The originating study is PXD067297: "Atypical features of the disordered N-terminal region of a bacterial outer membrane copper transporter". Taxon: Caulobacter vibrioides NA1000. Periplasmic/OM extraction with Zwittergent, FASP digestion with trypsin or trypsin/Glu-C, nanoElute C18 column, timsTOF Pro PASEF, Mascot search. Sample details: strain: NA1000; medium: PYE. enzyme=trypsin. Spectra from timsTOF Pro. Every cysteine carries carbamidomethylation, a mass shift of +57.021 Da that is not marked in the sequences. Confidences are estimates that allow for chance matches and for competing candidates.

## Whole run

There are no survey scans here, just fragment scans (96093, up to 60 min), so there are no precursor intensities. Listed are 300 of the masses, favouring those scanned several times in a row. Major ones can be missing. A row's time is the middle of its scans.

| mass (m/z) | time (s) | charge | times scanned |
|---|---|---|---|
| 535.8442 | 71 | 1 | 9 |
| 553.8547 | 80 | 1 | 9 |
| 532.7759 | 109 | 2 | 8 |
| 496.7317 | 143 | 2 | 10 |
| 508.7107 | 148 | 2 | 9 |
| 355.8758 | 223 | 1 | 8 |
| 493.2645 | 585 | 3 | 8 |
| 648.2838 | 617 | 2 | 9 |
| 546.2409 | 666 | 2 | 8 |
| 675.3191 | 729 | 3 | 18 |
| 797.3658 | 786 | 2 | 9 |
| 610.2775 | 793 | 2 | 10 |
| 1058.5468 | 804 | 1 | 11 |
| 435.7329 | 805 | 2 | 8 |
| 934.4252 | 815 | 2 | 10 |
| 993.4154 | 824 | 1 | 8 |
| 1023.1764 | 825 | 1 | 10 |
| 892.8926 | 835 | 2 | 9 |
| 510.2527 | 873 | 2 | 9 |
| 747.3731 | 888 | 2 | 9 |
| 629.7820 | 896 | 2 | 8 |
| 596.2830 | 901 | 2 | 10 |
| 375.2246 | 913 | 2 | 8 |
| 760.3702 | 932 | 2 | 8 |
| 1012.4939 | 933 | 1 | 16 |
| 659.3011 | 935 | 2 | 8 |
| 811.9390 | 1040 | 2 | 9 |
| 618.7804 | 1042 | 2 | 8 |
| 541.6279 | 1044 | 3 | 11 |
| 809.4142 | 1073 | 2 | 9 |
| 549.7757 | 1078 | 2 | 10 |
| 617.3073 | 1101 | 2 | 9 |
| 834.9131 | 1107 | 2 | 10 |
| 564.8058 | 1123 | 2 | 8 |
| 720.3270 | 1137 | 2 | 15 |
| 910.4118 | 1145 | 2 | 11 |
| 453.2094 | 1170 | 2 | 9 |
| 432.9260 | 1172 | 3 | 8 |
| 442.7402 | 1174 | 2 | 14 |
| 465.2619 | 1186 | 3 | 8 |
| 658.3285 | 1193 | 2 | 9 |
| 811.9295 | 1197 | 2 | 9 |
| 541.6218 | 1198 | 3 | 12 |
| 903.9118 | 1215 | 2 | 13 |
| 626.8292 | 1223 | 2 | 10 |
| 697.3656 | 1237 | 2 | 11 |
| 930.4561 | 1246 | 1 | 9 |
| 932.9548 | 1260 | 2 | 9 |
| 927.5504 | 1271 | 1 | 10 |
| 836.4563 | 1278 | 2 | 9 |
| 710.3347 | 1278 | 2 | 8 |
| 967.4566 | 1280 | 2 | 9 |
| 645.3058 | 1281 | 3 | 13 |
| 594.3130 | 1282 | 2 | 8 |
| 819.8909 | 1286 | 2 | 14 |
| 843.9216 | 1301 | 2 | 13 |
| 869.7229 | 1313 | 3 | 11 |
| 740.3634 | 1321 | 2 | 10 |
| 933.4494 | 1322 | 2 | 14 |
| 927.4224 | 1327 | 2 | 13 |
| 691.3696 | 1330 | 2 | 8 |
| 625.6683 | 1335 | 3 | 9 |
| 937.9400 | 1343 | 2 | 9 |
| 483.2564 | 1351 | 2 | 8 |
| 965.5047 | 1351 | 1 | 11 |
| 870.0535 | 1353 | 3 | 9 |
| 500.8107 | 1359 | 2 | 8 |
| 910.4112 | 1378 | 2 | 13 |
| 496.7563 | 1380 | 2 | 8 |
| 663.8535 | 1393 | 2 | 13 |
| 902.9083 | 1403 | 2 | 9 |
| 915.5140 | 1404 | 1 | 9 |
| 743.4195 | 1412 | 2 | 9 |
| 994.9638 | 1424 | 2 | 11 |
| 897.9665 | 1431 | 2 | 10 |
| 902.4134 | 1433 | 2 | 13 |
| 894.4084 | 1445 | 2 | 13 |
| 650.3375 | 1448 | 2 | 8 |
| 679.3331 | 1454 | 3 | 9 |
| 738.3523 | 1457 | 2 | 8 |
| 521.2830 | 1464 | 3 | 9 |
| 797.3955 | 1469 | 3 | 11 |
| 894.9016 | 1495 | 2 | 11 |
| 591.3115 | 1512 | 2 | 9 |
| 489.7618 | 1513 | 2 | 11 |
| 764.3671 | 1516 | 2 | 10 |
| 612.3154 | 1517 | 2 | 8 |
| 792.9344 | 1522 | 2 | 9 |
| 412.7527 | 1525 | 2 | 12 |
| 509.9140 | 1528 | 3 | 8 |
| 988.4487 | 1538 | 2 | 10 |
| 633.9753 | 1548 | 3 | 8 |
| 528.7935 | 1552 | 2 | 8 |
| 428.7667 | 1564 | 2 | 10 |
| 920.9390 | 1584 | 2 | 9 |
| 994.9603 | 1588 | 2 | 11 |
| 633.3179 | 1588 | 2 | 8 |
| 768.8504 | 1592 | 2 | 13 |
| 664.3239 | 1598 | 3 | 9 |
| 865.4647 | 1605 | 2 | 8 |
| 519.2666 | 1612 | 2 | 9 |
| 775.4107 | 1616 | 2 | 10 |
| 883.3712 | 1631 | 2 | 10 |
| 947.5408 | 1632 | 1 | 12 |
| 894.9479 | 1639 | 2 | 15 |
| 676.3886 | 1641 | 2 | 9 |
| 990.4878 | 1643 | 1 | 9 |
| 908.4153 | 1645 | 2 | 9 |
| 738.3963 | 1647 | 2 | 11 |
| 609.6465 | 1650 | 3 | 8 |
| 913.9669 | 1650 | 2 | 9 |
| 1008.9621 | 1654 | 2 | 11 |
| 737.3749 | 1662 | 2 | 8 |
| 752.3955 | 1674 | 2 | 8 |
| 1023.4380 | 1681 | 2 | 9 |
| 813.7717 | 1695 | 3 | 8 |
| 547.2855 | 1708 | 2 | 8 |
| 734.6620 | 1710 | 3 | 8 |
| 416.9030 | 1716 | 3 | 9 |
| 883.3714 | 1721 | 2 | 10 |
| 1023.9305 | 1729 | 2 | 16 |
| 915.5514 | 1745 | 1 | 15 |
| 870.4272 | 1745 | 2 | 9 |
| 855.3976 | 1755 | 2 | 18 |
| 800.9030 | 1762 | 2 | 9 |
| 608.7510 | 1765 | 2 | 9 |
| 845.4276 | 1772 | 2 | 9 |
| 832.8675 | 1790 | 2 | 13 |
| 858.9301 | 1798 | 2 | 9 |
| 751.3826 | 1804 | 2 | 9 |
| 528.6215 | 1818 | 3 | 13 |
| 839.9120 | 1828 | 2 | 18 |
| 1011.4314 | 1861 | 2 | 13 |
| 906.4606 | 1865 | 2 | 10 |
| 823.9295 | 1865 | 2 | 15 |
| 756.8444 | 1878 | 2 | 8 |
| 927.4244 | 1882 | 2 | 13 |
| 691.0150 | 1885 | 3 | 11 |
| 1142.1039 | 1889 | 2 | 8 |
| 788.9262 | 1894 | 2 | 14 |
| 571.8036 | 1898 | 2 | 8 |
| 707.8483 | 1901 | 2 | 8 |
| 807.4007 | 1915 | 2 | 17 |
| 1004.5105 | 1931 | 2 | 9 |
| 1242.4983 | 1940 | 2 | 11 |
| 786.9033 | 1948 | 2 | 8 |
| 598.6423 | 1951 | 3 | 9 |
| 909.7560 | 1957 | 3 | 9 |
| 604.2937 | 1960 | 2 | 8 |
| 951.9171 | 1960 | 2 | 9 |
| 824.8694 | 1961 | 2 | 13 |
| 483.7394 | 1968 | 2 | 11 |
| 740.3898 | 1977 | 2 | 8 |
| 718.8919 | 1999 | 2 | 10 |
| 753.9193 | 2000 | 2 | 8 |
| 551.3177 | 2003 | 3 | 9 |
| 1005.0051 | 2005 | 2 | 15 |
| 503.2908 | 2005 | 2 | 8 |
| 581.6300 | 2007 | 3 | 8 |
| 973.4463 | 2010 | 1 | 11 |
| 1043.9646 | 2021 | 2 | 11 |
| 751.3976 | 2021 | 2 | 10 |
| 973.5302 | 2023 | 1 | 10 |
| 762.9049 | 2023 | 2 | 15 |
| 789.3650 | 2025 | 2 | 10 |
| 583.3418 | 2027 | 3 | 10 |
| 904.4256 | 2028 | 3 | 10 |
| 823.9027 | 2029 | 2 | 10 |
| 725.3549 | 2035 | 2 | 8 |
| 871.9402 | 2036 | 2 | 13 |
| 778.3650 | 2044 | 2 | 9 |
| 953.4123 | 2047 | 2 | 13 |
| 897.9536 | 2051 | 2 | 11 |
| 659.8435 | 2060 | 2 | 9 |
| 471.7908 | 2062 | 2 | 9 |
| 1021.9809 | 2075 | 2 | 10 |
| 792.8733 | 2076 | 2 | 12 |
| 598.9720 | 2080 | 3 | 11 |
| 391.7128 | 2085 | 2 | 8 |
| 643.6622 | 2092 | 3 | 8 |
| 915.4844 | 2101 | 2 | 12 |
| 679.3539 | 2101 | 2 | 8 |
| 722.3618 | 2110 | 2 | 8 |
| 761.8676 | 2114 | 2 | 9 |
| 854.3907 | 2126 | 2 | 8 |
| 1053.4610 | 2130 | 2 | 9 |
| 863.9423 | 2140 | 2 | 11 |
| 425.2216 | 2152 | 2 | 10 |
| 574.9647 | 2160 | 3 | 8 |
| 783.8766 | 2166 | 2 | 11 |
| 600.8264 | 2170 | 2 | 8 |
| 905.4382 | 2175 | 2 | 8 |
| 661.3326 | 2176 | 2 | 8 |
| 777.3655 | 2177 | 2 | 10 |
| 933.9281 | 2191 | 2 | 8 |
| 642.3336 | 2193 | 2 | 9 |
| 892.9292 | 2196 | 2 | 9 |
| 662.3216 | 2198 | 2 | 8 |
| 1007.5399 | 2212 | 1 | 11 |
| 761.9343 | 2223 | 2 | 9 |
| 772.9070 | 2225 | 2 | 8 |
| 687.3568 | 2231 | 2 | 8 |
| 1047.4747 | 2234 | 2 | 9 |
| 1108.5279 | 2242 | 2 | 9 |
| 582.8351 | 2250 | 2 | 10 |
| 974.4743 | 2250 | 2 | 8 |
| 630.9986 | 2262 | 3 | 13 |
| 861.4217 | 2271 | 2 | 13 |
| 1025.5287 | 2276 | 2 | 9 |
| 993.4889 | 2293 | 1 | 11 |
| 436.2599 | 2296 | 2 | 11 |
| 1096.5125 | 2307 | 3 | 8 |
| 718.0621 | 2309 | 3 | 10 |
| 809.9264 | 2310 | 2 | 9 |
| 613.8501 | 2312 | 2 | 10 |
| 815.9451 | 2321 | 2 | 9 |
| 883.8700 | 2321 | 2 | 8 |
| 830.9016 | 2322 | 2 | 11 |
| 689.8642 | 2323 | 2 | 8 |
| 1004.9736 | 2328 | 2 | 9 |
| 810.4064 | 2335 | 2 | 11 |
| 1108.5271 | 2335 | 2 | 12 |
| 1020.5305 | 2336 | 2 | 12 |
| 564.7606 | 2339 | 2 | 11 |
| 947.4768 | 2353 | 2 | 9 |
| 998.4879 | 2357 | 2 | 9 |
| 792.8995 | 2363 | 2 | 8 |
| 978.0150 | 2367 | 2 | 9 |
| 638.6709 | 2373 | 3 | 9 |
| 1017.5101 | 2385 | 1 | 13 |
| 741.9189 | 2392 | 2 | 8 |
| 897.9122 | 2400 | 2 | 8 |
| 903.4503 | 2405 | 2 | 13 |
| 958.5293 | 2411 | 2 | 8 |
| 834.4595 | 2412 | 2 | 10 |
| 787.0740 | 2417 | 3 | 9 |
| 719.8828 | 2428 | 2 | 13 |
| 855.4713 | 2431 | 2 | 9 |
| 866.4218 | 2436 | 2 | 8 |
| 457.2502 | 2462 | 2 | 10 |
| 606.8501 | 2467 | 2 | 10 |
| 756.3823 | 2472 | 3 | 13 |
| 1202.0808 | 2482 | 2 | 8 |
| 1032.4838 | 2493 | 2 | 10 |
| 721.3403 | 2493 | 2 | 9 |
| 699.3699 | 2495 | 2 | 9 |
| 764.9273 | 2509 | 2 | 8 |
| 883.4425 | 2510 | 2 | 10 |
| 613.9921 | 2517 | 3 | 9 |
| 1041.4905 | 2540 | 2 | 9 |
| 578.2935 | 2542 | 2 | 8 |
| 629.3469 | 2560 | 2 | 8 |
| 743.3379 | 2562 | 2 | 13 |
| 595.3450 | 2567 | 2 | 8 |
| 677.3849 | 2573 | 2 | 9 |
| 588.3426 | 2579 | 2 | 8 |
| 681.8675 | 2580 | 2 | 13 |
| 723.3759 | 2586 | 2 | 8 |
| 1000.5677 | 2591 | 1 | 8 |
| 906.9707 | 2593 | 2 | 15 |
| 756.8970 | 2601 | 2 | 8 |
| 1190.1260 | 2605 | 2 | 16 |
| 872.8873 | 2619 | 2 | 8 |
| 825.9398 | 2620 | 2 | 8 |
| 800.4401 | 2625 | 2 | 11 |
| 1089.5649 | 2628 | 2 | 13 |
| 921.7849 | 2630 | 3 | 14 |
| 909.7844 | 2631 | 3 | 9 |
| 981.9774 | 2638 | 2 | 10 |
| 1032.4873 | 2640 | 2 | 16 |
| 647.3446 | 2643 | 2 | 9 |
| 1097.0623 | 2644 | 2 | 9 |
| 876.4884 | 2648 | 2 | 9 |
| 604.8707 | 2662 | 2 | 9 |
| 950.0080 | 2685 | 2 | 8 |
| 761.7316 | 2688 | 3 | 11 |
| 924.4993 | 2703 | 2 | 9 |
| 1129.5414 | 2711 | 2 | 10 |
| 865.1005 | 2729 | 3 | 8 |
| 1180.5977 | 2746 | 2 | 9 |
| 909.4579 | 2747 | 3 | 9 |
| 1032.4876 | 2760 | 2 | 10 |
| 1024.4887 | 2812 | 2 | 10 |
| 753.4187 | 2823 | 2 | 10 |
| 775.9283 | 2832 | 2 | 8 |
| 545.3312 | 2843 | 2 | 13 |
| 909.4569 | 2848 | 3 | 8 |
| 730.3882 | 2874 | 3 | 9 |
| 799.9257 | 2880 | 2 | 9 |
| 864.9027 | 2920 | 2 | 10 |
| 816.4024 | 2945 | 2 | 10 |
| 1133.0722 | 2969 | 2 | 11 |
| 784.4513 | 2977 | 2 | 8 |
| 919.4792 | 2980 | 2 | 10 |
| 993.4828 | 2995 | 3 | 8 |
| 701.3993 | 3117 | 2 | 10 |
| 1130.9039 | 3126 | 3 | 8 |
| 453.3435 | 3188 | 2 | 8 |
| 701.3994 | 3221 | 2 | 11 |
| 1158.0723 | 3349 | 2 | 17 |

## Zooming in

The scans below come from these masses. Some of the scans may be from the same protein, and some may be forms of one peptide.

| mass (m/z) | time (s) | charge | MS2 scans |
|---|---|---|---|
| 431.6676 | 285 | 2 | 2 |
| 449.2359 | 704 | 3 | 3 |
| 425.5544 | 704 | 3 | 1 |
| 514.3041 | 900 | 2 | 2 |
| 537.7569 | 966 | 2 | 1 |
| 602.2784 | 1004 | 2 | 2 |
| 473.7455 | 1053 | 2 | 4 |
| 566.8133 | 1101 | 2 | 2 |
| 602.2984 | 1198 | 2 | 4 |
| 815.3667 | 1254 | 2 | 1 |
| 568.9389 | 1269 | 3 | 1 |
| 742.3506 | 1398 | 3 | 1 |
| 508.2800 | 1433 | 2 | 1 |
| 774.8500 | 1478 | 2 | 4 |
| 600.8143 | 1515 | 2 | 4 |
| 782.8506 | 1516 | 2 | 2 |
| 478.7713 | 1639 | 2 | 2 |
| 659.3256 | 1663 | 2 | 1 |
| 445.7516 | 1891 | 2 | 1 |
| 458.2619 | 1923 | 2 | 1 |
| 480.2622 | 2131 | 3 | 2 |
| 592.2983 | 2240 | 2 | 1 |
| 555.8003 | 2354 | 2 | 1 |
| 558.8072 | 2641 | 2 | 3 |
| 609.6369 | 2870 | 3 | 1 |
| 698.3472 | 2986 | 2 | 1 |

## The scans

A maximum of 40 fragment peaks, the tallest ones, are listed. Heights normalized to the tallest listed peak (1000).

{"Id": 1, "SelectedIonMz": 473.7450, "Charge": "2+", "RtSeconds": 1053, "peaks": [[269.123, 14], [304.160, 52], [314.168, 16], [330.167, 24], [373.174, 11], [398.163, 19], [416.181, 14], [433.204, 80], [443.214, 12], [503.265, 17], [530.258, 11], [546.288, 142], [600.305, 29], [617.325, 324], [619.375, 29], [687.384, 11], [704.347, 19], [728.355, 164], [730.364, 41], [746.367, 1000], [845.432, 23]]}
Proposed peptide: TVEALEER 99%
Protein: 4-hydroxy-3-methylbut-2-en-1-yl diphosphate synthase (flavodoxin) (ispG, Q9A9W0)
Labelled peaks: y(2) 304.160 | EAL internal 314.168 | b(3) 330.167 | y(3)-17 416.181 | y(3) 433.204 | EALE internal 443.214 | y(4) 546.288 | y(5) 617.325 | y(6)-18 728.355 | y(6) 746.367 | y(7) 845.432

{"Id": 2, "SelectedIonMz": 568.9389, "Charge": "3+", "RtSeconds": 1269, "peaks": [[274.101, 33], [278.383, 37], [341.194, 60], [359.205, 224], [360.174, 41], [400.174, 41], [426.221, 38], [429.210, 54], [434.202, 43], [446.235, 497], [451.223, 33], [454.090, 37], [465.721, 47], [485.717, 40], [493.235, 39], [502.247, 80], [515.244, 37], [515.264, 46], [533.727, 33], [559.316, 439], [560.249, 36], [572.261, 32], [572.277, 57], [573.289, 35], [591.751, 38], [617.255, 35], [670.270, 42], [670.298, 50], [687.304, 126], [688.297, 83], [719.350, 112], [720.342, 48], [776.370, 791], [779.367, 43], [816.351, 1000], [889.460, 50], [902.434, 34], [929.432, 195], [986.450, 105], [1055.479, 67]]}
Proposed peptide: RGEATGDEIGCISPSR 99%
Protein: Glutathione S-transferase (CCNA_02569, A0A0H3CA44)
Labelled peaks: TGD internal 274.101 | y(3)-18 341.194 | y(3) 359.205 | y(6)^2 360.174 | y(4)-17 429.210 | y(4) 446.235 | b(5) 515.264 | y(5) 559.316 | b(6) 572.277 | b(7)-17 670.270 | b(7) 687.304 | y(6) 719.350 | y(7) 776.370 | b(8) 816.351 | y(8) 889.460 | b(9) 929.432 | b(10) 986.450

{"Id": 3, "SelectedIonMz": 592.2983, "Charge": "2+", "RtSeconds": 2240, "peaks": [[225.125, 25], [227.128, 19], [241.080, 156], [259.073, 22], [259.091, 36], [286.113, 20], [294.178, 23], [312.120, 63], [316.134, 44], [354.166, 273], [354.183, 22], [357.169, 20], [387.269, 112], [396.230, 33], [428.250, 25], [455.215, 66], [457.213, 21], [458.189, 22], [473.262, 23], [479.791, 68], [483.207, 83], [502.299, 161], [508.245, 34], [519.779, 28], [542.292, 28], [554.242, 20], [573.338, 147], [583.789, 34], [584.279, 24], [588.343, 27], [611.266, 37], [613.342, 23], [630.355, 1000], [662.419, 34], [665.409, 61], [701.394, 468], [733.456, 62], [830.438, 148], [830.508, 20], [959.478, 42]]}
Proposed peptide: (pyro)-QLEEAGADIVR 99%
Protein: 4-hydroxy-3-methylbut-2-en-1-yl diphosphate synthase (flavodoxin) (ispG, Q9A9W0)
Labelled peaks: b(2) 225.125 | EE-18 internal 241.080 | EE internal 259.091 | b(3) 354.166 | y(3) 387.269 | a(4) 455.215 | b(4) 483.207 | y(4) 502.299 | b(5) 554.242 | y(5) 573.338 | precursor-17^2 583.789 | b(6) 611.266 | y(6) 630.355 | y(7) 701.394 | y(8) 830.438 | y(9) 959.478

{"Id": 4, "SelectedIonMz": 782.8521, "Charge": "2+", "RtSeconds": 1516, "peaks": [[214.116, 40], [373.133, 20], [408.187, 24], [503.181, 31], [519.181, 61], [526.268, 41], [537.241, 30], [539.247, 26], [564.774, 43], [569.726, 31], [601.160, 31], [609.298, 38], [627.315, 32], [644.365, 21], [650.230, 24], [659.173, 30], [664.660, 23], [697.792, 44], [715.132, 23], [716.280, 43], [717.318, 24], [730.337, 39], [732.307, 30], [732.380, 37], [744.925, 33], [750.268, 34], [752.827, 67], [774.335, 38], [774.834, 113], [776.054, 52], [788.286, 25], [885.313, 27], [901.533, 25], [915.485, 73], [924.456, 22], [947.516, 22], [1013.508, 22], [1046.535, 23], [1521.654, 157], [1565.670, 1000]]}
Proposed peptide: SACAEMHSGFQALR 60% or other 40%
Protein: Glutathione S-transferase (CCNA_02569, A0A0H3CA44), if the peptide is right
Labelled peaks: b(5) 519.181 | b(6) 650.230 | y(13)-18^2 730.337 | precursor-17^2 774.335 | y(8) 915.485 | y(9) 1046.535

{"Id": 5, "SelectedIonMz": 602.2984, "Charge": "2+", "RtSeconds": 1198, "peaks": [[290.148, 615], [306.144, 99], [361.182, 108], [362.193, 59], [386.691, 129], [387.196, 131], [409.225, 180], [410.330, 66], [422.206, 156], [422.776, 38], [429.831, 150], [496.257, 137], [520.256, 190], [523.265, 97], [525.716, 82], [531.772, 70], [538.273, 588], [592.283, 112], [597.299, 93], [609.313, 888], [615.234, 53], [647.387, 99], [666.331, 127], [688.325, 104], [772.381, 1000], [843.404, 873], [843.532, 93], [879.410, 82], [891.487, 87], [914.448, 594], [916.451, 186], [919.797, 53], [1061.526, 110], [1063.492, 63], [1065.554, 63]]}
Proposed peptide: AAFAAYAEHPR 99%
Protein: Glycerophosphotransferase-related protein (CCNA_01225, A0A0H3C7F6)
Labelled peaks: b(3) 290.148 | AAY internal 306.144 | b(4) 361.182 | y(6)^2 386.691 | y(3) 409.225 | y(7)^2 422.206 | y(4)-18 520.256 | y(4) 538.273 | y(5)-17 592.283 | y(5) 609.313 | b(7) 666.331 | y(6) 772.381 | y(7) 843.404 | y(8) 914.448 | y(9) 1061.526

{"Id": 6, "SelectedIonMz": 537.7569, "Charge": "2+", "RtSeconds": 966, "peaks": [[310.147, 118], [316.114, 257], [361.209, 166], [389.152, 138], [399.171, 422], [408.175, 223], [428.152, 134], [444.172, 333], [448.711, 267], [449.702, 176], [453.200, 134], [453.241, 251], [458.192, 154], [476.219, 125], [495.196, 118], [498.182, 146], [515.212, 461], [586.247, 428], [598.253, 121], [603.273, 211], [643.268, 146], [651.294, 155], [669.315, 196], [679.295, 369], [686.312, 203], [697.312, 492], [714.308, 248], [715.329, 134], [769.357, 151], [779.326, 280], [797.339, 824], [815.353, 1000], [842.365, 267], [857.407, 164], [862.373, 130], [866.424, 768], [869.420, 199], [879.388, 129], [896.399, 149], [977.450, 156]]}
Proposed peptide: AQDEAAQTVAA 99%
Protein: 4-hydroxy-3-methylbut-2-en-1-yl diphosphate synthase (flavodoxin) (ispG, Q9A9W0)
Labelled peaks: DEA internal 316.114 | y(4) 361.209 | b(4) 444.172 | b(5)-17 498.182 | b(5) 515.212 | b(6) 586.247 | a(7) 686.312 | b(7) 714.308 | b(8)-18 797.339 | b(8) 815.353 | y(9)-18 857.407

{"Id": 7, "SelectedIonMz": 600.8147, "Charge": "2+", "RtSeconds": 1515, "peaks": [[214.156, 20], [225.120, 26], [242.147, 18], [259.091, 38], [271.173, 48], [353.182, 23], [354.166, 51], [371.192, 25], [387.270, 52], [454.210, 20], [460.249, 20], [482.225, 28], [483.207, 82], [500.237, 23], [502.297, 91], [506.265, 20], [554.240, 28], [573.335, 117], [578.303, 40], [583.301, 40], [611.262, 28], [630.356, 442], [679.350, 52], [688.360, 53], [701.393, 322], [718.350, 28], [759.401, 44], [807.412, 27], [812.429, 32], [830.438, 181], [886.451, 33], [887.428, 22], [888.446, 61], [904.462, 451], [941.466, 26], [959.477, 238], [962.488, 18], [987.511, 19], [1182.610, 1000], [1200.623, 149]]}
Relative to scan 3, this peptide measures about 17.03 Da heavier. The peaks in common include scan 3's y(3), y(4), y(5), y(6), y(7), y(8) and y(9). Moved by the same mass: that scan's b(3) to 371.192, b(4) to 500.237.
Proposed peptide: QLEEAGADIVR 99%
Protein: 4-hydroxy-3-methylbut-2-en-1-yl diphosphate synthase (flavodoxin) (ispG, Q9A9W0)
Labelled peaks: a(2) 214.156 | b(2)-17 225.120 | b(2) 242.147 | EE internal 259.091 | b(3)-18 353.182 | b(3)-17 354.166 | b(3) 371.192 | y(3) 387.270 | b(4)-18 482.225 | b(4)-17 483.207 | b(4) 500.237 | y(4) 502.297 | b(5)-17 554.240 | y(5) 573.335 | b(6)-17 611.262 | y(6) 630.356 | y(7) 701.393 | y(8)-18 812.429 | y(8) 830.438 | y(9)-18 941.466 | y(9) 959.477 | precursor 1200.623

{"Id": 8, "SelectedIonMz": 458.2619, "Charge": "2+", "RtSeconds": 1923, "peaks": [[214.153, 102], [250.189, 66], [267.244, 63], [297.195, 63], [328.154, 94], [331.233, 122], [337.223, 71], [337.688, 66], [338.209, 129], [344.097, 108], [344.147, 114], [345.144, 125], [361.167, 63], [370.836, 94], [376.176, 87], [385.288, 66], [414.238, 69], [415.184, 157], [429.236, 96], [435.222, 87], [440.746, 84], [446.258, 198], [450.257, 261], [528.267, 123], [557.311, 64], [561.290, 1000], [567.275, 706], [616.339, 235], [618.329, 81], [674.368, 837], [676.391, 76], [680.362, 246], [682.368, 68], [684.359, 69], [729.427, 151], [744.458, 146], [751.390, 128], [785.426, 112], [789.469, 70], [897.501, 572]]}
Proposed peptide: QLLDDLAK 99%
Protein: HAD superfamily phophatase (CCNA_00244, A0A0H3C4T3)
Labelled peaks: a(2) 214.153 | y(3) 331.233 | b(3)-18 337.223 | y(6)^2 337.688 | b(3)-17 338.209 | LDD internal 344.147 | DDLA internal 415.184 | y(4)-17 429.236 | y(4) 446.258 | y(5) 561.290 | b(5)-18 567.275 | y(6) 674.368 | b(6)-18 680.362 | b(7)-18 751.390

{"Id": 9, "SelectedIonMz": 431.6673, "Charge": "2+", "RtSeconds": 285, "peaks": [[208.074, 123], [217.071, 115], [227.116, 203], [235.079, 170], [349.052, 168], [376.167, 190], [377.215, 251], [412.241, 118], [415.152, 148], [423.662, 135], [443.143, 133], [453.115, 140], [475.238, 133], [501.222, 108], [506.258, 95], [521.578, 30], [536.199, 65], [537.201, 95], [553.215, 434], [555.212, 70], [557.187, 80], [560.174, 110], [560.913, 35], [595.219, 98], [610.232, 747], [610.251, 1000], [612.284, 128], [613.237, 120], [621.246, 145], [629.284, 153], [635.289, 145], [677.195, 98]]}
Proposed peptide: DHGCSMR 90%
Protein: 4-hydroxy-3-methylbut-2-en-1-yl diphosphate synthase (flavodoxin) (ispG, Q9A9W0)
Labelled peaks: b(2)-18 235.079 | y(3)-17 376.167 | y(4)-17 536.199 | y(4) 553.215 | b(5) 557.187 | y(5) 610.251

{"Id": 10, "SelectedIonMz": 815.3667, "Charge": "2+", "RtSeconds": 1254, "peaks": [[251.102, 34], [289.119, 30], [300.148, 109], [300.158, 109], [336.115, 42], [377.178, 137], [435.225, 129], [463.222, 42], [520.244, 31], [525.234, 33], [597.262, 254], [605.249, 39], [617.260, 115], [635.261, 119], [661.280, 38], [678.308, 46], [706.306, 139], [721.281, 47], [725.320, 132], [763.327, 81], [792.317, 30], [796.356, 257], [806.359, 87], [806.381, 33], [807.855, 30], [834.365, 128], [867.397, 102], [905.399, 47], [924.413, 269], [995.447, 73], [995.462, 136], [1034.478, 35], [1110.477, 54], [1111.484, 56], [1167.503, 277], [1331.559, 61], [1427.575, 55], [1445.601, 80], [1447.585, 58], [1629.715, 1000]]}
Proposed peptide: LADYGDAGAAQGYSDR 90%
Protein: Glutathione S-transferase (CCNA_02569, A0A0H3CA44)
Labelled peaks: YS internal 251.102 | b(3) 300.158 | y(3) 377.178 | a(4) 435.225 | b(4) 463.222 | b(5) 520.244 | y(5) 597.262 | b(6)-18 617.260 | b(6) 635.261 | a(7) 678.308 | b(7) 706.306 | y(6) 725.320 | b(8) 763.327 | y(7) 796.356 | precursor-18^2 806.359 | b(9) 834.365 | y(8) 867.397 | b(10) 905.399 | y(9) 924.413 | y(10) 995.447 | y(11) 1110.477 | y(11)+i 1111.484 | y(12) 1167.503 | y(14)-18 1427.575 | y(14) 1445.601 | precursor 1629.715

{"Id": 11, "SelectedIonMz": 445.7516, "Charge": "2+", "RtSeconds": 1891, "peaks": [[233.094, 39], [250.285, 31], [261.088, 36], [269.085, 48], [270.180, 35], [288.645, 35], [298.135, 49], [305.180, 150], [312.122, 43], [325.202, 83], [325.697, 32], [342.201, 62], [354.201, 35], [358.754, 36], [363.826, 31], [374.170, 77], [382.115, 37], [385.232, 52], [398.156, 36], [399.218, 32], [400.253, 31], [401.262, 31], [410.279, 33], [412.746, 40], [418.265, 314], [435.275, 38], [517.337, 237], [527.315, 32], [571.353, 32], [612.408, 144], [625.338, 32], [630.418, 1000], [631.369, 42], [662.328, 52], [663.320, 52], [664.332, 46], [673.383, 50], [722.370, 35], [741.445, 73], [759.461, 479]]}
Proposed peptide: MELVIGTK 99%
Protein: Glutathione S-transferase (CCNA_02569, A0A0H3CA44)
Labelled peaks: a(2) 233.094 | b(2) 261.088 | VIG internal 270.180 | y(3) 305.180 | ELV internal 342.201 | b(3) 374.170 | y(4)-18 400.253 | y(4) 418.265 | y(5) 517.337 | y(6)-18 612.408 | b(6)-18 625.338 | y(6) 630.418 | y(7)-18 741.445 | y(7) 759.461

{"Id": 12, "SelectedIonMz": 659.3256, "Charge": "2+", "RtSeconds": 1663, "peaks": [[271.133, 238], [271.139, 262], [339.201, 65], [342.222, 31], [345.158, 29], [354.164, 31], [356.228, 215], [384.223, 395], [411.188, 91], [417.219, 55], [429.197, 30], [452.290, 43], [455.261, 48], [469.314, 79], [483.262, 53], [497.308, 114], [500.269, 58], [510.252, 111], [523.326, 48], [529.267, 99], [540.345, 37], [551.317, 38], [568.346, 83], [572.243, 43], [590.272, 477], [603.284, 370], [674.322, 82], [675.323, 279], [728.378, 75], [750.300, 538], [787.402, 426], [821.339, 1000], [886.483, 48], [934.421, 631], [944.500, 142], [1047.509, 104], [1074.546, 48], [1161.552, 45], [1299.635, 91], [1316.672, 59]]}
Proposed peptide: GVNIIACPSCAR 99%
Protein: 4-hydroxy-3-methylbut-2-en-1-yl diphosphate synthase (flavodoxin) (ispG, Q9A9W0)
Labelled peaks: b(3) 271.139 | IAC internal 345.158 | a(4) 356.228 | b(4) 384.223 | a(5) 469.314 | b(5) 497.308 | b(6)-17 551.317 | b(6) 568.346 | y(5) 590.272 | b(7) 728.378 | y(6) 750.300 | y(7) 821.339 | y(8) 934.421 | y(9) 1047.509 | y(10) 1161.552
Probably mixed in: ELEGVLAGEGQGR, charge 2, m/z 657.84; its peaks: y(4) 417.219 | b(4) 429.197 | y(6) 603.284 | y(7) 674.322 | y(8) 787.402

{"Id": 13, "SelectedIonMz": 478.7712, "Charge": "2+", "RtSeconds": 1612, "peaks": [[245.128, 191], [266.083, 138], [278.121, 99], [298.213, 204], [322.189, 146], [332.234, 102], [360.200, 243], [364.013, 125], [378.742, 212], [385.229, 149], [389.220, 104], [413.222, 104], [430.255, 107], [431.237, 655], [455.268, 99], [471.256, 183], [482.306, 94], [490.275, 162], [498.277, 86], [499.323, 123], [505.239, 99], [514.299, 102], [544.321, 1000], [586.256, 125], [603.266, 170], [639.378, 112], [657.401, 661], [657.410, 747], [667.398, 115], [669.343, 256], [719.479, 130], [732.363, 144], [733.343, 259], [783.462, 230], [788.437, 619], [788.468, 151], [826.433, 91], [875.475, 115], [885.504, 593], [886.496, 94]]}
Proposed peptide: APMLIANAR 99%
Protein: Glycerophosphotransferase-related protein (CCNA_01225, A0A0H3C7F6)
Labelled peaks: LIA internal 298.213 | y(3) 360.200 | a(4) 385.229 | b(4) 413.222 | y(4) 431.237 | PMLI internal 455.268 | y(5) 544.321 | y(6) 657.401 | y(8) 885.504

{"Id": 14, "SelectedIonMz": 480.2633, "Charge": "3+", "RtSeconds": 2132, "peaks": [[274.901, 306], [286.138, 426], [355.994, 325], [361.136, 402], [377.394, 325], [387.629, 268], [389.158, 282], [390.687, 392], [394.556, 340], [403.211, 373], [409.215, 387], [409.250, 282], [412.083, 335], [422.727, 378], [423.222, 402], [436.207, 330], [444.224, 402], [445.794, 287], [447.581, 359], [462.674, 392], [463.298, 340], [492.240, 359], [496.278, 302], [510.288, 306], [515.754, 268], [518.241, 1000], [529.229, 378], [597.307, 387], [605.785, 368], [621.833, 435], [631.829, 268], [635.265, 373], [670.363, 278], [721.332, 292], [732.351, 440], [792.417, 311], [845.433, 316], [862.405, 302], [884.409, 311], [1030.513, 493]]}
Proposed peptide: VPLVADIHFHYK 90%
Protein: 4-hydroxy-3-methylbut-2-en-1-yl diphosphate synthase (flavodoxin) (ispG, Q9A9W0)
Labelled peaks: y(6)^2 422.727 | y(8)^2 515.754 | y(10)^2 621.833 | y(11)^2 670.363 | y(8) 1030.513

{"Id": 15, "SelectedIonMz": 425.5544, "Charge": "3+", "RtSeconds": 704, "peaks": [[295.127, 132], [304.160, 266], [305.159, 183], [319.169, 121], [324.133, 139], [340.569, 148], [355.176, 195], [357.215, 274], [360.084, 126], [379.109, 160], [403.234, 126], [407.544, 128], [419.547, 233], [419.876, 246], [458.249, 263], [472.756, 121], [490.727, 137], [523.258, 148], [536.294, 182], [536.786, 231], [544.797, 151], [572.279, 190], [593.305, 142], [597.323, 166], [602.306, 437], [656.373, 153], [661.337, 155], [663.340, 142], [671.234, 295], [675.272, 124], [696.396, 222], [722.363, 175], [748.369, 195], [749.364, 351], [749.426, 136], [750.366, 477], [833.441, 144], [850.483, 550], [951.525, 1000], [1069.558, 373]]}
Proposed peptide: ADHTHVRPWR 99%
Protein: 4-hydroxy-3-methylbut-2-en-1-yl diphosphate synthase (flavodoxin) (ispG, Q9A9W0)
Labelled peaks: b(3) 324.133 | y(5)^2 357.215 | precursor-18^3 419.547 | precursor-17^3 419.876 | y(3) 458.249 | y(8)-17^2 536.294 | y(8)^2 544.797 | y(9)-18^2 593.305 | y(4)-17 597.323 | y(9)^2 602.306 | y(5)-17 696.396 | y(6)-17 833.441 | y(6) 850.483 | y(7) 951.525

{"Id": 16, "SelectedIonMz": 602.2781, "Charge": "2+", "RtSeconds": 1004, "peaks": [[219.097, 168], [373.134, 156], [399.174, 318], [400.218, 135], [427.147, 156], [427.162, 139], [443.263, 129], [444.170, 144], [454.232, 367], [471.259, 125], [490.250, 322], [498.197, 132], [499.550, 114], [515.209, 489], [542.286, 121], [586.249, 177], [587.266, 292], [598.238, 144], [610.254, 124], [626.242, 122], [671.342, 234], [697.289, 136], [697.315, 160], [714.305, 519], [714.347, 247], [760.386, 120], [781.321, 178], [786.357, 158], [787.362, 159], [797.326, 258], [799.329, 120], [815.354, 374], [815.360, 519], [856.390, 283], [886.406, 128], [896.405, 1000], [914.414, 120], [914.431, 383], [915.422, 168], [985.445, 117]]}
Compared with scan 6, the neutral mass is about 129.04 Da heavier. The peaks in common include that scan's b(4), b(5), b(6), b(7) and b(8). Shifted by that mass: scan 6's y(4) to 490.250 (y(5) here).
Proposed peptide: AQDEAAQTVAAE 99%
Protein: 4-hydroxy-3-methylbut-2-en-1-yl diphosphate synthase (flavodoxin) (ispG, Q9A9W0)
Labelled peaks: y(2) 219.097 | QDE internal 373.134 | AQTV internal 400.218 | b(4)-17 427.147 | b(4) 444.170 | y(5) 490.250 | b(5) 515.209 | b(6) 586.249 | y(7)-18 671.342 | b(7)-17 697.289 | b(7) 714.305 | y(8) 760.386 | a(8) 787.362 | b(8) 815.354 | b(9)-18 896.405 | b(9) 914.414 | b(10) 985.445

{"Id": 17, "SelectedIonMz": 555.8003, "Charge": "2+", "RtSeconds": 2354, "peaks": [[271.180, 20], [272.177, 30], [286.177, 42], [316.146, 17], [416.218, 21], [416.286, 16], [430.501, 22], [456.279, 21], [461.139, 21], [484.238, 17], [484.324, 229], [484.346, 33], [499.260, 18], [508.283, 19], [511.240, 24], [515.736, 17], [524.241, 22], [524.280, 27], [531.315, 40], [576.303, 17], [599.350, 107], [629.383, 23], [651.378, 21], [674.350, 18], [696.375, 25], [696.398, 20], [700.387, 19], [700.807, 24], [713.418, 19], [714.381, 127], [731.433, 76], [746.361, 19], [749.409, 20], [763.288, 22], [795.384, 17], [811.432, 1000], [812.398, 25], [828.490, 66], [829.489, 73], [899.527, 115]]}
Proposed peptide: LWPDDPVLR 99%
Protein: Glutathione S-transferase (CCNA_02569, A0A0H3CA44)
Labelled peaks: y(2)-17 271.180 | a(2) 272.177 | y(4) 484.324 | y(8)^2 499.260 | y(5) 599.350 | y(6)-18 696.375 | y(6) 714.381 | y(7) 811.432

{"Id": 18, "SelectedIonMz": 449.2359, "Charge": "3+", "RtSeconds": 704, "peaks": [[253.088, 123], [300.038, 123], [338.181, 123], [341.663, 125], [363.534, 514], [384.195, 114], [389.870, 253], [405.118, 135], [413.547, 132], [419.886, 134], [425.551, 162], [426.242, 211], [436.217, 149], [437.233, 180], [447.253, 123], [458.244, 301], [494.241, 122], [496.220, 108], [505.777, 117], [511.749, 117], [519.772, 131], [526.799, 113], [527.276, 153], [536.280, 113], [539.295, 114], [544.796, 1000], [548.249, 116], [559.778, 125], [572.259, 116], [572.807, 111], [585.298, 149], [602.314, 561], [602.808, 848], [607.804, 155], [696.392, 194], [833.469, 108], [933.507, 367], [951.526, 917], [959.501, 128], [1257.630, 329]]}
Compared with scan 15, the neutral mass is about 71.04 Da heavier. Recurring here: scan 15's y(3), y(7), y(8)^2 and y(9)^2.
Proposed peptide: AADHTHVRPWR 99%
Protein: 4-hydroxy-3-methylbut-2-en-1-yl diphosphate synthase (flavodoxin) (ispG, Q9A9W0)
Labelled peaks: THV internal 338.181 | y(8)^3 363.534 | b(8)-17^2 436.217 | y(3) 458.244 | b(5) 496.220 | y(8)-17^2 536.280 | y(8)^2 544.796 | y(9)^2 602.314 | y(5)-17 696.392 | y(6)-17 833.469 | y(7)-18 933.507 | y(7) 951.526 | y(10)-17 1257.630

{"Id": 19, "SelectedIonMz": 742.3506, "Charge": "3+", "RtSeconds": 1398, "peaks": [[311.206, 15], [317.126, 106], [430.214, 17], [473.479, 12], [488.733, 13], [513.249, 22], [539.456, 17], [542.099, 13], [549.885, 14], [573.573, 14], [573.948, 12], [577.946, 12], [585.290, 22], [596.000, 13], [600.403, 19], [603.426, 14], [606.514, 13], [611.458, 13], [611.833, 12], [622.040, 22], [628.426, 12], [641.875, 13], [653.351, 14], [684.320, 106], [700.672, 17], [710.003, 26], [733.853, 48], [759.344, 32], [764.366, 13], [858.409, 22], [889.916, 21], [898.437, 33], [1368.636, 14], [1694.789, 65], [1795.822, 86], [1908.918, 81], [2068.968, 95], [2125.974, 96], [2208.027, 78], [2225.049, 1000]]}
Proposed peptide: VGCITNNVPTGHGPGMAQSAEK 90%
Protein: HAD superfamily phophatase (CCNA_00244, A0A0H3C4T3)
Labelled peaks: b(3) 317.126 | b(4) 430.214 | b(5)-18 513.249 | y(14)^2 684.320 | y(15)^2 733.853 | b(7) 759.344 | y(7) 764.366 | b(8) 858.409 | y(18)-17^2 889.916 | y(18)^2 898.437 | y(17) 1694.789 | y(18) 1795.822 | y(19) 1908.918 | y(20) 2068.968 | y(21) 2125.974 | precursor 2225.049

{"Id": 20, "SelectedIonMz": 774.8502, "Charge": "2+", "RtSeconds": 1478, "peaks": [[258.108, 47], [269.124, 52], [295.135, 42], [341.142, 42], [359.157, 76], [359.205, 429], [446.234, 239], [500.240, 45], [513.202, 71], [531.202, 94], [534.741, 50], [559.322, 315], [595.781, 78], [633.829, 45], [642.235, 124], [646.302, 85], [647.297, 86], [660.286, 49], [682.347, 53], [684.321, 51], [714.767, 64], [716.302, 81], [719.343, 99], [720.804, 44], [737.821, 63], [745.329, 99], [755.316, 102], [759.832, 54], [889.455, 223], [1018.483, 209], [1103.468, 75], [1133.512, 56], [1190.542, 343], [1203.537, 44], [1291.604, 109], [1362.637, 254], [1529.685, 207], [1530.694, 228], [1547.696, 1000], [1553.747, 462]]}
Against scan 2, the neutral mass is about 156.11 Da lighter. Shared peaks include scan 2's y(3), y(4), y(5), y(6) and y(8). Moved by the same mass: scan 2's b(5) to 359.157 (b(4) here), b(7) to 531.202 (b(6) here).
Proposed peptide: GEATGDEIGCISPSR 99%
Protein: Glutathione S-transferase (CCNA_02569, A0A0H3CA44)
Labelled peaks: b(3) 258.108 | b(4)-18 341.142 | b(4) 359.157 | y(3) 359.205 | y(4) 446.234 | b(6)-18 513.202 | b(6) 531.202 | y(5) 559.322 | y(11)^2 595.781 | b(7)-18 642.235 | y(12)^2 646.302 | y(6) 719.343 | y(14)-17^2 737.821 | b(8)-18 755.316 | y(8) 889.455 | y(9) 1018.483 | b(11) 1103.468 | y(10) 1133.512 | y(11) 1190.542 | y(12) 1291.604 | y(13) 1362.637

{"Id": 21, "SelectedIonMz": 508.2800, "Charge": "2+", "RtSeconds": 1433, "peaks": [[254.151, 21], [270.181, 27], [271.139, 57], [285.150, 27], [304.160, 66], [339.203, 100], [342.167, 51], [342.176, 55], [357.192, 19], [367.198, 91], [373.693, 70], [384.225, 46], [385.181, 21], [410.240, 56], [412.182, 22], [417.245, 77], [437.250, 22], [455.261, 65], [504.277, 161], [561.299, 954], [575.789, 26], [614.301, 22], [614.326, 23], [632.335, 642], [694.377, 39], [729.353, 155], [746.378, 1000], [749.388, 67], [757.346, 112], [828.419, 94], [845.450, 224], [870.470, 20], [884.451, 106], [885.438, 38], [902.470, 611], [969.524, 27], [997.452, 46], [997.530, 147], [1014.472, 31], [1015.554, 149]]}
Proposed peptide: IGVNAGSLER 99%
Protein: 4-hydroxy-3-methylbut-2-en-1-yl diphosphate synthase (flavodoxin) (ispG, Q9A9W0)
Labelled peaks: b(3) 270.181 | GVN internal 271.139 | y(2) 304.160 | GVNA internal 342.176 | b(4)-17 367.198 | y(7)^2 373.693 | b(4) 384.225 | y(3) 417.245 | b(5)-18 437.250 | b(5) 455.261 | y(4) 504.277 | y(5) 561.299 | y(6)-18 614.326 | y(6) 632.335 | y(7)-17 729.353 | y(7) 746.378 | y(8)-17 828.419 | y(8) 845.450 | y(9)-18 884.451 | y(9)-17 885.438 | y(9) 902.470 | precursor 1015.554

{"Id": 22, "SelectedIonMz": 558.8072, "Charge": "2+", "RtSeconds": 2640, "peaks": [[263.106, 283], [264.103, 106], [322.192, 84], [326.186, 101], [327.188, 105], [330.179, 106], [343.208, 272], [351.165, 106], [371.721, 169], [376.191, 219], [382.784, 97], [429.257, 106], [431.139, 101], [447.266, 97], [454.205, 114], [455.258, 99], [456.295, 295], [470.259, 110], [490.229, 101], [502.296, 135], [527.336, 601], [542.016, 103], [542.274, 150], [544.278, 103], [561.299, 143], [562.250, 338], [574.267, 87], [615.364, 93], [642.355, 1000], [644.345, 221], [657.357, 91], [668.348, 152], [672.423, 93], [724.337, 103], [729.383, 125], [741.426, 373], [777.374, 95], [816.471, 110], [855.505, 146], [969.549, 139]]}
Proposed peptide: FDLVDALPAR 99%
Protein: Glycerophosphotransferase-related protein (CCNA_01225, A0A0H3C7F6)
Labelled peaks: b(2) 263.106 | y(3)-17 326.186 | y(3) 343.208 | b(3) 376.191 | y(4) 456.295 | y(5) 527.336 | y(6) 642.355 | y(7) 741.426 | y(9) 969.549

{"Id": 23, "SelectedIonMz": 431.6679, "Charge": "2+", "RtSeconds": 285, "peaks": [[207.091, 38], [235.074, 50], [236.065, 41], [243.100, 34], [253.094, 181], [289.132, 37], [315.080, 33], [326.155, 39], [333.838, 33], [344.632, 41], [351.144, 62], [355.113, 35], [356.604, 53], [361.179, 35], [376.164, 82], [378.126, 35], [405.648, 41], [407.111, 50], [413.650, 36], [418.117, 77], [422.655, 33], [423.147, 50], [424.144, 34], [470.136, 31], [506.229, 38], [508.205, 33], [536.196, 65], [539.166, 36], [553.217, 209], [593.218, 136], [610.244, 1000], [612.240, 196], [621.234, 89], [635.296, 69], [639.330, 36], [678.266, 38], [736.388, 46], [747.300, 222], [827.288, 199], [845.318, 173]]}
Proposed peptide: DHGCSMR 99%
Protein: 4-hydroxy-3-methylbut-2-en-1-yl diphosphate synthase (flavodoxin) (ispG, Q9A9W0)
Labelled peaks: b(2) 253.094 | y(2)-17 289.132 | y(3)-17 376.164 | precursor-18^2 422.655 | precursor-17^2 423.147 | b(4) 470.136 | y(4)-17 536.196 | b(5)-18 539.166 | y(4) 553.217 | y(5)-17 593.218 | y(5) 610.244 | y(6) 747.300

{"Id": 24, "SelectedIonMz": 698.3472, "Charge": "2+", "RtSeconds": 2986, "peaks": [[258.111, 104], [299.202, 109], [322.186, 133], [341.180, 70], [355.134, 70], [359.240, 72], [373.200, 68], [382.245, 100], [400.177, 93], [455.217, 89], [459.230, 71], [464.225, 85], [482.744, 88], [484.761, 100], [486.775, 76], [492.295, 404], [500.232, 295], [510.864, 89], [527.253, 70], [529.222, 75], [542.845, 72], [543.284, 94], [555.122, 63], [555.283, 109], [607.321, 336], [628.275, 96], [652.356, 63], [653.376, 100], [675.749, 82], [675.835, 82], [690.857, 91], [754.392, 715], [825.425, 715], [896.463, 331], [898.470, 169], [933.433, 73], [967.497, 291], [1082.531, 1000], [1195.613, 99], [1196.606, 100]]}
Proposed peptide: AEIDAAAFDGLFR 99%
Protein: HAD superfamily phophatase (CCNA_00244, A0A0H3C4T3)
Labelled peaks: DAA internal 258.111 | y(2) 322.186 | y(4) 492.295 | b(5) 500.232 | y(5) 607.321 | y(6) 754.392 | y(7) 825.425 | y(8) 896.463 | y(9) 967.497 | y(10) 1082.531 | y(11) 1195.613

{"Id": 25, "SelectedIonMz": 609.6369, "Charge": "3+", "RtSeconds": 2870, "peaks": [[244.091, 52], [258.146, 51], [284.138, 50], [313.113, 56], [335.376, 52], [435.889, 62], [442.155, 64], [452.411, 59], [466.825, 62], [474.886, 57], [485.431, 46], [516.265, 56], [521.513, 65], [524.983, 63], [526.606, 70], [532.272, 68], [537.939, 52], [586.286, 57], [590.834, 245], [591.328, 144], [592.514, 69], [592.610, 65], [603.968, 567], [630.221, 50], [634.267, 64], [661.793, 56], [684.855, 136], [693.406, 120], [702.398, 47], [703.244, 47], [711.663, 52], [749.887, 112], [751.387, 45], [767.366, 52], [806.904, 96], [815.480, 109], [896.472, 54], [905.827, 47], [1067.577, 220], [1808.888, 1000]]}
Proposed peptide: QSNEGMIDHIVDLVEK 90%
Protein: 4-hydroxy-3-methylbut-2-en-1-yl diphosphate synthase (flavodoxin) (ispG, Q9A9W0)
Labelled peaks: y(2)-18 258.146 | b(3)-17 313.113 | b(4)-17 442.155 | y(14)^3 537.939 | y(10)^2 590.834 | precursor-17^3 603.968 | b(6)-17 630.221 | b(12)-17^2 661.793 | y(12)^2 684.855 | y(6) 702.398 | b(14)-18^2 767.366 | y(7) 815.480 | y(9) 1067.577

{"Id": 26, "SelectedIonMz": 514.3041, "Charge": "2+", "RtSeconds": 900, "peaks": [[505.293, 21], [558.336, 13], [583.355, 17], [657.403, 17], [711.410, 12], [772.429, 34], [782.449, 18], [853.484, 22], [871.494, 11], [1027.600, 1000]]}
Proposed peptide: VRDVIQAAR 90%
Protein: 4-hydroxy-3-methylbut-2-en-1-yl diphosphate synthase (flavodoxin) (ispG, Q9A9W0)
Labelled peaks: precursor-18^2 505.293 | y(5) 558.336 | b(5) 583.355 | y(6) 657.403 | b(6) 711.410 | y(7) 772.429 | b(7) 782.449 | b(8) 853.484 | precursor 1027.600

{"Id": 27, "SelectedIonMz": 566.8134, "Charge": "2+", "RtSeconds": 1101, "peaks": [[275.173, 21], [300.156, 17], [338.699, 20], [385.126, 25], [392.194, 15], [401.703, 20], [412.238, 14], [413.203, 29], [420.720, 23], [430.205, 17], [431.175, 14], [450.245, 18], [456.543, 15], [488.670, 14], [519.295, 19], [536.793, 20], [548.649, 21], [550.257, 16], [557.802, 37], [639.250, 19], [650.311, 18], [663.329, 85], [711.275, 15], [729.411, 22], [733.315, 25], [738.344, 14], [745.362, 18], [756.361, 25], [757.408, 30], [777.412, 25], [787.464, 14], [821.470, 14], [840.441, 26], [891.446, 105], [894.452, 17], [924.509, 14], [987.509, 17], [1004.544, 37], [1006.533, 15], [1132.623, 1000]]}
Proposed peptide: KLDLSEATQK 99%
Protein: Glutathione S-transferase (CCNA_02569, A0A0H3CA44)
Labelled peaks: y(2) 275.173 | b(8)-18^2 420.720 | precursor-18^2 557.802 | y(6) 663.329 | b(7) 757.408 | b(8)-18 840.441 | y(8) 891.446 | y(9)-17 987.509 | y(9) 1004.544 | precursor 1132.623

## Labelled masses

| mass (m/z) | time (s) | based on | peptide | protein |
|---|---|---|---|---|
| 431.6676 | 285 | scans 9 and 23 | DHGCSMR | ispG |
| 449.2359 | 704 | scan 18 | AADHTHVRPWR | ispG |
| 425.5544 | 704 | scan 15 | ADHTHVRPWR | ispG |
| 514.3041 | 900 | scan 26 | VRDVIQAAR | ispG |
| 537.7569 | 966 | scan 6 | AQDEAAQTVAA | ispG |
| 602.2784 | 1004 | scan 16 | AQDEAAQTVAAE | ispG |
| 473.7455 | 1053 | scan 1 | TVEALEER | ispG |
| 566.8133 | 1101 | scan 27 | KLDLSEATQK | Glutathione S-transferase (A0A0H3CA44) |
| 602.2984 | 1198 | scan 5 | AAFAAYAEHPR | Glycerophosphotransferase-related protein (A0A0H3C7F6) |
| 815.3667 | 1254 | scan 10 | LADYGDAGAAQGYSDR | Glutathione S-transferase (A0A0H3CA44) |
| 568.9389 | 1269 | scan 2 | RGEATGDEIGCISPSR | Glutathione S-transferase (A0A0H3CA44) |
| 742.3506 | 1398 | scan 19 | VGCITNNVPTGHGPGMAQSAEK | HAD superfamily phophatase (A0A0H3C4T3) |
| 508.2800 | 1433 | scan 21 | IGVNAGSLER | ispG |
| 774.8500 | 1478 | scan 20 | GEATGDEIGCISPSR | Glutathione S-transferase (A0A0H3CA44) |
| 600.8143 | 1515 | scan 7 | QLEEAGADIVR | ispG |
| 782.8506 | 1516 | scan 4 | SACAEMHSGFQALR (uncertain) | Glutathione S-transferase (A0A0H3CA44), if the peptide is right |
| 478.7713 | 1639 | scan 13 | APMLIANAR | Glycerophosphotransferase-related protein (A0A0H3C7F6) |
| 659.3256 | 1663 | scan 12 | GVNIIACPSCAR | ispG |
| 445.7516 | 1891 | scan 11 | MELVIGTK | Glutathione S-transferase (A0A0H3CA44) |
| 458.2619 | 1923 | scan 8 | QLLDDLAK | HAD superfamily phophatase (A0A0H3C4T3) |
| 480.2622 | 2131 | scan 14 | VPLVADIHFHYK | ispG |
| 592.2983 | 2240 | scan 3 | (pyro)-QLEEAGADIVR | ispG |
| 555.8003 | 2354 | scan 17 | LWPDDPVLR | Glutathione S-transferase (A0A0H3CA44) |
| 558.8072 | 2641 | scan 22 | FDLVDALPAR | Glycerophosphotransferase-related protein (A0A0H3C7F6) |
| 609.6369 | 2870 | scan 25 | QSNEGMIDHIVDLVEK | ispG |
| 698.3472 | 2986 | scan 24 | AEIDAAAFDGLFR | HAD superfamily phophatase (A0A0H3C4T3) |

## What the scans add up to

- Scans 1, 3, 6, 7, 9, 12, 14, 15, 16, 18, 21, 23, 25 and 26: 12 peptides of 4-hydroxy-3-methylbut-2-en-1-yl diphosphate synthase (flavodoxin) (ispG, Q9A9W0). These scans cover residues 2-12, 57-67, 88-99, 125-150, 271-282, 290-297, 347-362 and 372-383 of its 383 residues.
- Scans 2, 10, 11, 17, 20 and 27: 6 peptides of Glutathione S-transferase (CCNA_02569, A0A0H3CA44). These scans cover residues 1-8, 37-52, 83-91, 122-131 and 177-192 of its 209 residues. Scan 4 may belong here too.
- Scans 5, 13 and 22: 3 peptides of Glycerophosphotransferase-related protein (CCNA_01225, A0A0H3C7F6). These scans cover residues 84-92, 174-183 and 245-255 of its 375 residues.
- Scans 8, 19 and 24: 3 peptides of HAD superfamily phophatase (CCNA_00244, A0A0H3C4T3). These scans cover residues 55-67, 107-128 and 200-207 of its 213 residues.